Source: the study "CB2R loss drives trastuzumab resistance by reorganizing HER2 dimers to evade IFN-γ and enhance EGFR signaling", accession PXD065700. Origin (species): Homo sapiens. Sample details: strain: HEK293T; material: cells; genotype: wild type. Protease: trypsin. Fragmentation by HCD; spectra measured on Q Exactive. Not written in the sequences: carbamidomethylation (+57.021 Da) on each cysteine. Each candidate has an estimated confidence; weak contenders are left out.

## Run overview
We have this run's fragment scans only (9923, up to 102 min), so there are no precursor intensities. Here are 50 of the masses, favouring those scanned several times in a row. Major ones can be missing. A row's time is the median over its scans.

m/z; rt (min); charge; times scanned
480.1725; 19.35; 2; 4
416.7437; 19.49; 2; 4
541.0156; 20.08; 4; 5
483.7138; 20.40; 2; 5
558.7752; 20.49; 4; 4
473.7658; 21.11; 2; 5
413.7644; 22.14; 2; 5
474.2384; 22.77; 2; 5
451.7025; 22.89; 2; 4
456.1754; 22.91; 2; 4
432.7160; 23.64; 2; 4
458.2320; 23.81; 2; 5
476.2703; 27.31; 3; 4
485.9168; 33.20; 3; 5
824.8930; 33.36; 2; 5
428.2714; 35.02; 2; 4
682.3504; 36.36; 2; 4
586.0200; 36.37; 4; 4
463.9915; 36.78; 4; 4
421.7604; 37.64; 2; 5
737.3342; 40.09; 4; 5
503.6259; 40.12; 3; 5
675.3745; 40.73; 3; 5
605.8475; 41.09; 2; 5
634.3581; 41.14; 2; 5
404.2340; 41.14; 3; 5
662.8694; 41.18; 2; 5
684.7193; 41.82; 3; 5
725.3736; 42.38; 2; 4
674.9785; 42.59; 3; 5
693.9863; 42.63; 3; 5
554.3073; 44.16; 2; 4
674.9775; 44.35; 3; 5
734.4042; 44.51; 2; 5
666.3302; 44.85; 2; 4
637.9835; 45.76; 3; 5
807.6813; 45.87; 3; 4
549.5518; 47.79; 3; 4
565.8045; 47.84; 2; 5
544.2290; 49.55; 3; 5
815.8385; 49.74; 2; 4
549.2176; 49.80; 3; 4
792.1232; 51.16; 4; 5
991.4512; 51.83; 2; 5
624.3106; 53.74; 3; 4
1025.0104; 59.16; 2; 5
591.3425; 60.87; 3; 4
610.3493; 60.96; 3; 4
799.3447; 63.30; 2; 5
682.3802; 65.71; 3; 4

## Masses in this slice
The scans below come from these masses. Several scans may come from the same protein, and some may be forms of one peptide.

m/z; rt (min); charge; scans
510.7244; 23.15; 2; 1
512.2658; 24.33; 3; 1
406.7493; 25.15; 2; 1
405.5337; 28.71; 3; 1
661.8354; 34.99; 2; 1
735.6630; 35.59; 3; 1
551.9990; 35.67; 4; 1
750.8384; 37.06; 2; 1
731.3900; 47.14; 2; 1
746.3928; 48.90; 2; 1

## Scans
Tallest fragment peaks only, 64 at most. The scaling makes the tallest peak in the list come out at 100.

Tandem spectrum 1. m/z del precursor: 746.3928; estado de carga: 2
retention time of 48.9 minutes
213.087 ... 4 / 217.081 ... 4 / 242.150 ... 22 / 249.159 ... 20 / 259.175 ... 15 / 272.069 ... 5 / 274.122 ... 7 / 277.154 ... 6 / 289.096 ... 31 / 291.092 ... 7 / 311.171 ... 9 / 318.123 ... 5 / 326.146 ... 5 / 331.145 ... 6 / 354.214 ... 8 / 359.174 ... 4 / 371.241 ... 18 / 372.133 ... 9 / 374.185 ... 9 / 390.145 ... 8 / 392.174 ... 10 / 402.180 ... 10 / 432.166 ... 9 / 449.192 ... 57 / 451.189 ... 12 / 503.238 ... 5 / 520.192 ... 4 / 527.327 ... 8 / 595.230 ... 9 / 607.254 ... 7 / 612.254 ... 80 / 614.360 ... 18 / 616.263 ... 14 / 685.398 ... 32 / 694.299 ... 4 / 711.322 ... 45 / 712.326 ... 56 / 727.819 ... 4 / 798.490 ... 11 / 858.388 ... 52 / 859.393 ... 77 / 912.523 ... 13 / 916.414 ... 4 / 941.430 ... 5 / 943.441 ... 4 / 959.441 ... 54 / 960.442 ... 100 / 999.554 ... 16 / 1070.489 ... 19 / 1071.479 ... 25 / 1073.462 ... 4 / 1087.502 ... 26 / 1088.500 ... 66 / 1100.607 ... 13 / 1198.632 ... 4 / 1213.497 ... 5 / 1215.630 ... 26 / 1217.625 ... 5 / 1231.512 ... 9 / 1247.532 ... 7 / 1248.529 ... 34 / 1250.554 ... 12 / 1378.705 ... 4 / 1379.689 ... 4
Possible sequences: {"IYDTSNLASGVPVR": "99%"}
Interpreted peaks: y3 = 371.241, y5 = 527.327, y6 = 614.360, y7 = 685.398, y8 = 798.490, y9 = 912.523, y10 = 999.554, y11 = 1100.607, y12 = 1215.630, y13 = 1378.705, b2 = 277.154, b3 = 392.174, b6 = 694.299, y3-NH3 = 354.214, a2 = 249.159

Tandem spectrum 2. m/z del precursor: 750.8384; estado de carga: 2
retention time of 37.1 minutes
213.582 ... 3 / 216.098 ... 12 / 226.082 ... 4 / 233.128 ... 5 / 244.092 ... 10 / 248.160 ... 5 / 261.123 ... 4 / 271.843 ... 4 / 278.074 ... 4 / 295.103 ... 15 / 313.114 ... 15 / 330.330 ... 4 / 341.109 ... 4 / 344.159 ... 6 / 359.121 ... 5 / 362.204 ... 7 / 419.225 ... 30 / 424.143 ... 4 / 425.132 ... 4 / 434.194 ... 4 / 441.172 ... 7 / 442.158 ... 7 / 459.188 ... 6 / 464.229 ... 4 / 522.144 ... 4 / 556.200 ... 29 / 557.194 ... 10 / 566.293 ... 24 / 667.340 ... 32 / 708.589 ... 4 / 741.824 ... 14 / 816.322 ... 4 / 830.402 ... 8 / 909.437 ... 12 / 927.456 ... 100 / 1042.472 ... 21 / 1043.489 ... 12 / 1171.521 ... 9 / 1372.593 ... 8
Possible sequences: {"QSNEDPYTFGGGTK": "99%"}
Interpreted peaks: y2 = 248.160, y4 = 362.204, y5 = 419.225, y6 = 566.293, y7 = 667.340, y8 = 830.402, y9 = 927.456, y9^2 = 464.229, y10 = 1042.472, y11 = 1171.521, y13 = 1372.593, b2 = 216.098, b4 = 459.188, y9-H2O = 909.437, b3-NH3 = 313.114, b4-H2O = 441.172, b4-NH3 = 442.158, b5-H2O = 556.200, b7-H2O = 816.322, p-H2O^2 = 741.824, internal NE-H2O = 226.082, internal PY-CO = 233.128, internal NE = 244.092, internal PY = 261.123, internal NED-H2O = 341.109, internal NED = 359.121

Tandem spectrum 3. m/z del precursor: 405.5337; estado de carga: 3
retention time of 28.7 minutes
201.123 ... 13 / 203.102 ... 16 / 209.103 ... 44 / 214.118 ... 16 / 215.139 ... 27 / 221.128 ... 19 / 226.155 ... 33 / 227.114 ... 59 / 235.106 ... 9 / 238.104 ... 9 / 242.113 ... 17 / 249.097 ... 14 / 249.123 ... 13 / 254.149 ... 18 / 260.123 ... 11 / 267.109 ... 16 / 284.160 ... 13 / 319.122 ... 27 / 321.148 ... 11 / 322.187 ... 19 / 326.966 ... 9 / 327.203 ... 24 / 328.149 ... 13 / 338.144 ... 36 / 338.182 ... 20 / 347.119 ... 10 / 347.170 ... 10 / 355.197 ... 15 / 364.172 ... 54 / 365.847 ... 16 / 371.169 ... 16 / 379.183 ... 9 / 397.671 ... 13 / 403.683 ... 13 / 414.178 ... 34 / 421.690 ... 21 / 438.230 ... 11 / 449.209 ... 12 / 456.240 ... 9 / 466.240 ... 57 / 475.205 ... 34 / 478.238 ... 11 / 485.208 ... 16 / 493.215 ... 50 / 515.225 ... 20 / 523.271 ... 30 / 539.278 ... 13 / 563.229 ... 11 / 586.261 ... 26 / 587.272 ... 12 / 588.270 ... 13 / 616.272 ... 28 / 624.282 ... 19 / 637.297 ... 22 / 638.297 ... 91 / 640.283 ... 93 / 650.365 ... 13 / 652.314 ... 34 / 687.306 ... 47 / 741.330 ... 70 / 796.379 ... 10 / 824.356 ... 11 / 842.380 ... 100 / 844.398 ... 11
Possible sequences: {"TGTITTFEHAH": "99%"}
Protein: Elongation factor 2 (EEF2, P13639)
Interpreted peaks: y2 = 227.114, y3 = 364.172, y4 = 493.215, y5 = 640.283, y6 = 741.330, y6^2 = 371.169, y7 = 842.380, y7^2 = 421.690, y8^2 = 478.238, b3 = 260.123, y2-H2O = 209.103, y4-H2O = 475.205, y4-H2O^2 = 238.104, b3-H2O = 242.113, b4-H2O = 355.197, b5-H2O = 456.240, internal EHA = 338.144, internal FEH = 414.178, internal TFEH = 515.225

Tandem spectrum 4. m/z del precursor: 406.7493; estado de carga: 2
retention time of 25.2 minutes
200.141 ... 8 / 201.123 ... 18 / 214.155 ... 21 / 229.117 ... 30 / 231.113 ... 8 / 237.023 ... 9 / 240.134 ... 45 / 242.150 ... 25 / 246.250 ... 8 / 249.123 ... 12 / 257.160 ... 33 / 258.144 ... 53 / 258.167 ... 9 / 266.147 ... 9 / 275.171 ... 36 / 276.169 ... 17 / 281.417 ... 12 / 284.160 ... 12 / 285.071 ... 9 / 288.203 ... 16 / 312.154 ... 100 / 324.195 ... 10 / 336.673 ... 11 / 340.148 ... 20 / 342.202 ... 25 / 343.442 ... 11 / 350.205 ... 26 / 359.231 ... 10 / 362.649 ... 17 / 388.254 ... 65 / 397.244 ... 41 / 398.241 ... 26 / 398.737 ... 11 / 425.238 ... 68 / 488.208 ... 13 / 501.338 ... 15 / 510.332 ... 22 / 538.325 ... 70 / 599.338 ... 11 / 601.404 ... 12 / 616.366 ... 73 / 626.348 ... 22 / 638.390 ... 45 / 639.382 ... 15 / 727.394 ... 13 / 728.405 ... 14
Possible sequences: {"[Acetyl]-APTLLQK": "75%", "anything else": "25%"}
Protein: Folliculin-interacting protein 2 (FNIP2, Q9P278), if the peptide is right
Interpreted peaks: y2 = 275.171, y3 = 388.254, y4 = 501.338, b3 = 312.154, b4 = 425.238, b5 = 538.325, y2-H2O = 257.160, y2-NH3 = 258.144, a3 = 284.160, a4 = 397.244

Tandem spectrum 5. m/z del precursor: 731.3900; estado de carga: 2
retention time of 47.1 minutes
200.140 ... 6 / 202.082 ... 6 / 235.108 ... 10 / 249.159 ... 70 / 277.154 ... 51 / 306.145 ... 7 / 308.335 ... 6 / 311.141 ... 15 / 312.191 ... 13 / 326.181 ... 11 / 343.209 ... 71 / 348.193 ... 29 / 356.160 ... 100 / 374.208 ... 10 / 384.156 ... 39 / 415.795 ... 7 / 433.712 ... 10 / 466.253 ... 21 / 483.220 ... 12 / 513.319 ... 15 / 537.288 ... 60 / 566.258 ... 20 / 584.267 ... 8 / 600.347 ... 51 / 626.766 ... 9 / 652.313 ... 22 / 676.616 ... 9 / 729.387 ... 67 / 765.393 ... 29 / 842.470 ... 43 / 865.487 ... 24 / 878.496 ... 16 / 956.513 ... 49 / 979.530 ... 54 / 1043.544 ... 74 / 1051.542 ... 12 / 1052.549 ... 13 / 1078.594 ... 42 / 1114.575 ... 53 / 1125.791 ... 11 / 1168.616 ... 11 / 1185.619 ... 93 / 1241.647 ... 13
Possible sequences: {"IYAASNLESGIPAR": "99%"}
Interpreted peaks: y3 = 343.209, y5 = 513.319, y6 = 600.347, y7 = 729.387, y8 = 842.470, y9 = 956.513, y10 = 1043.544, y11 = 1114.575, y12 = 1185.619, b2 = 277.154, b3 = 348.193, y3-NH3 = 326.181, a2 = 249.159, internal SN = 202.082, internal YA = 235.108, internal YAA = 306.145

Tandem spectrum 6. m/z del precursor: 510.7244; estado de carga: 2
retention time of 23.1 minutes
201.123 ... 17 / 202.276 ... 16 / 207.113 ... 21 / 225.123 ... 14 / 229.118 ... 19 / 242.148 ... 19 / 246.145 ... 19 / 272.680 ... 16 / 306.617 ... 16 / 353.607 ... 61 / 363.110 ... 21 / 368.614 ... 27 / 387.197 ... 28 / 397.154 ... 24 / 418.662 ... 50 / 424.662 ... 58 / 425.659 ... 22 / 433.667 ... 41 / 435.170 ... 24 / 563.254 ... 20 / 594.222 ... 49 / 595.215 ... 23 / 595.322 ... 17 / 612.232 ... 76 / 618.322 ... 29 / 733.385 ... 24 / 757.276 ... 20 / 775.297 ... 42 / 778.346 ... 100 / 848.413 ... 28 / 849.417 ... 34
Possible sequences: no peptide assigned

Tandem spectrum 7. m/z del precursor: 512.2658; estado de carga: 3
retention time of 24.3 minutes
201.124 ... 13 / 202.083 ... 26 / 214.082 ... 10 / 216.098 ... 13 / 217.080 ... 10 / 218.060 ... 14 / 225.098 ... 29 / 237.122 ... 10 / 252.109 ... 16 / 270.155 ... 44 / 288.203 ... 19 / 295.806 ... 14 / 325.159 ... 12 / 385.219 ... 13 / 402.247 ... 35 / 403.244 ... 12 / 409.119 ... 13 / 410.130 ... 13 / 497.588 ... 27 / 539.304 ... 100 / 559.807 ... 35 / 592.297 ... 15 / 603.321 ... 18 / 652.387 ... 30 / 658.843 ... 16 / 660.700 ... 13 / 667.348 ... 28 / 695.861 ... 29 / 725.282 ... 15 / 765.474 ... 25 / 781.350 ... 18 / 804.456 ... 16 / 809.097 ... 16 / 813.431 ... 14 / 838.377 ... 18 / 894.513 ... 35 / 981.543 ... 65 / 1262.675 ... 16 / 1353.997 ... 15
Possible sequences: unassigned

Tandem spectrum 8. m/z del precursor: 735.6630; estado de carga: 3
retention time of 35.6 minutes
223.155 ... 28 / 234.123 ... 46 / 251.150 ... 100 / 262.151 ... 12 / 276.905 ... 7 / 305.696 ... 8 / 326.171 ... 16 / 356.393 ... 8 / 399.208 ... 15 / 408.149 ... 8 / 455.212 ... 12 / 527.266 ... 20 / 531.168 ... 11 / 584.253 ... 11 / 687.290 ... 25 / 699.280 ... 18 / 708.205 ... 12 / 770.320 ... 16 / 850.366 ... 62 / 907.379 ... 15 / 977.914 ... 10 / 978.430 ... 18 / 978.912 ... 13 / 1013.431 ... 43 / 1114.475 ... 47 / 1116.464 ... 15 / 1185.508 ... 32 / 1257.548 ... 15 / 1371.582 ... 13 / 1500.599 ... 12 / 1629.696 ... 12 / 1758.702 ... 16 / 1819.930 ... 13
Possible sequences: {"IHPVEEEDAATYYCQHSR": "99%"}
Interpreted peaks: y2 = 262.151, y3 = 399.208, y4 = 527.266, y5 = 687.290, y6 = 850.366, y7 = 1013.431, y8 = 1114.475, y9 = 1185.508, y11 = 1371.582, y12 = 1500.599, y14 = 1758.702, y16^2 = 977.914, b2 = 251.150, y9-H2O^2 = 584.253, a2 = 223.155, internal PVE = 326.171, internal PVEE = 455.212, internal PVEEED = 699.280

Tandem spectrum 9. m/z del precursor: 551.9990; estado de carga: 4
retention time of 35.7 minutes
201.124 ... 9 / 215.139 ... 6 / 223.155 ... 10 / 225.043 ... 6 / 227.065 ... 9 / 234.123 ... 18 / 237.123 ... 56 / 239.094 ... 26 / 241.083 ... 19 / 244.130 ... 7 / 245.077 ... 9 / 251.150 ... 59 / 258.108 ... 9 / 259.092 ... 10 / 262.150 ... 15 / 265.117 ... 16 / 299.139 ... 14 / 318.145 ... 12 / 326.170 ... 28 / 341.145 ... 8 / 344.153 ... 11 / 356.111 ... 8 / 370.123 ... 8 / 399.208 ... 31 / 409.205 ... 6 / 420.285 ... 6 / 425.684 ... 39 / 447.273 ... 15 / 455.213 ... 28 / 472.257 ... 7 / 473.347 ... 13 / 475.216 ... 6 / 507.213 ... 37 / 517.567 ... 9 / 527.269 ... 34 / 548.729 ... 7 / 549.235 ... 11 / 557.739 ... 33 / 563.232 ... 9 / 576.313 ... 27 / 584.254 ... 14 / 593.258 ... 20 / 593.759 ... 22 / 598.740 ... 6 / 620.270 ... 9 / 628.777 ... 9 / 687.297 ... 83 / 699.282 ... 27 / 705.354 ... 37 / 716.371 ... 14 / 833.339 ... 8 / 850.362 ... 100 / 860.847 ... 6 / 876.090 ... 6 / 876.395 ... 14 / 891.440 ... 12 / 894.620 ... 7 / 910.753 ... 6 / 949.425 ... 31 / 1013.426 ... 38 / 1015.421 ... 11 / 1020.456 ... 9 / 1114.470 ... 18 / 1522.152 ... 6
The same neutral mass as scan 8, at another charge and at about the same time. Recurring here: that scan's b2, y2, y3, y4, y5, y6, y7 and y8.
Possible sequences: {"IHPVEEEDAATYYCQHSR": "99%"}
Interpreted peaks: y2 = 262.150, y3 = 399.208, y4 = 527.269, y5 = 687.297, y5^2 = 344.153, y6 = 850.362, y6^2 = 425.684, y7 = 1013.426, y7^2 = 507.213, y8 = 1114.470, y8^2 = 557.739, y9^2 = 593.258, y10^2 = 628.777, b2 = 251.150, b4 = 447.273, b5 = 576.313, b6 = 705.354, b8 = 949.425, b8^2 = 475.216, b9 = 1020.456, y6-NH3 = 833.339, y8-H2O^2 = 548.729, y9-H2O^2 = 584.254, y10-NH3^2 = 620.270, a2 = 223.155, internal ED-H2O = 227.065, internal TY-CO = 237.123, internal EE-H2O = 241.083, internal AAT = 244.130, internal ED = 245.077, internal DAA = 258.108, internal EE = 259.092, internal TY = 265.117, internal PVE = 326.170, internal PVEE = 455.213, internal PVEEED = 699.282, y9^2+i = 593.759

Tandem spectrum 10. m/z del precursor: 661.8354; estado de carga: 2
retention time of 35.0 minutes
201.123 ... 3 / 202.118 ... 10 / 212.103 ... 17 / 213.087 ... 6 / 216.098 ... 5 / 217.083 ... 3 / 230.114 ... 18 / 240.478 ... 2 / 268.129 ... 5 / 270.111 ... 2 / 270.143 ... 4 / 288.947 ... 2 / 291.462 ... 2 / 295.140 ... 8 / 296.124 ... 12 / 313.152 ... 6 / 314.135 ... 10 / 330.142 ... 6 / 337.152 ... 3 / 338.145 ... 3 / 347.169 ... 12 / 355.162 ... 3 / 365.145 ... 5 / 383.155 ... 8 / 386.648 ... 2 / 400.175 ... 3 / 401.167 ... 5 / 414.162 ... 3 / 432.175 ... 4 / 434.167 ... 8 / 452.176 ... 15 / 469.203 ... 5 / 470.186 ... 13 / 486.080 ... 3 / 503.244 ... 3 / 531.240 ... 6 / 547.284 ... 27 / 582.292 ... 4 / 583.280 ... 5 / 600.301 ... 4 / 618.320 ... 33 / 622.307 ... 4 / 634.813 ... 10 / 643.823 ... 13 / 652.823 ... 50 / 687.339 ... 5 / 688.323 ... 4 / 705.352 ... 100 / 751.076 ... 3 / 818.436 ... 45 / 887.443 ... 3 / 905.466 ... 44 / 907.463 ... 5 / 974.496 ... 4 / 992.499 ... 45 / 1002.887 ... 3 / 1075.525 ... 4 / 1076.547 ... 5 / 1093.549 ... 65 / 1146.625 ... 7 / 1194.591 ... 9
Possible sequences: {"QTTSSLSASLGDR": "99%"}
Interpreted peaks: y3 = 347.169, y5 = 547.284, y8 = 818.436, y9 = 905.466, y10 = 992.499, y11 = 1093.549, y12 = 1194.591, b2 = 230.114, b6 = 618.320, b7 = 705.352, y3-NH3 = 330.142, y10-H2O = 974.496, y11-H2O = 1075.525, b2-H2O = 212.103, b2-NH3 = 213.087, b3-H2O = 313.152, b3-NH3 = 314.135, b4-NH3 = 401.167, b6-H2O = 600.301, b7-H2O = 687.339, b7-NH3 = 688.323, a2 = 202.118, p-H2O^2 = 652.823, internal SL = 201.123

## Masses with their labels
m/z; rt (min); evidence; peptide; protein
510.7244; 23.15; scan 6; unlabelled; -
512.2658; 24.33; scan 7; unlabelled; -
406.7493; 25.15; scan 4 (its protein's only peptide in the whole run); [Acetyl]-APTLLQK (uncertain); FNIP2, if the peptide is right (rests on one peptide)
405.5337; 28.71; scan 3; TGTITTFEHAH; EEF2
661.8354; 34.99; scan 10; QTTSSLSASLGDR; -
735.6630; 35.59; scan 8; IHPVEEEDAATYYCQHSR; -
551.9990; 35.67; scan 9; IHPVEEEDAATYYCQHSR; -
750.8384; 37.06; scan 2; QSNEDPYTFGGGTK; -
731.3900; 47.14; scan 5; IYAASNLESGIPAR; -
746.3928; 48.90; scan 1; IYDTSNLASGVPVR; -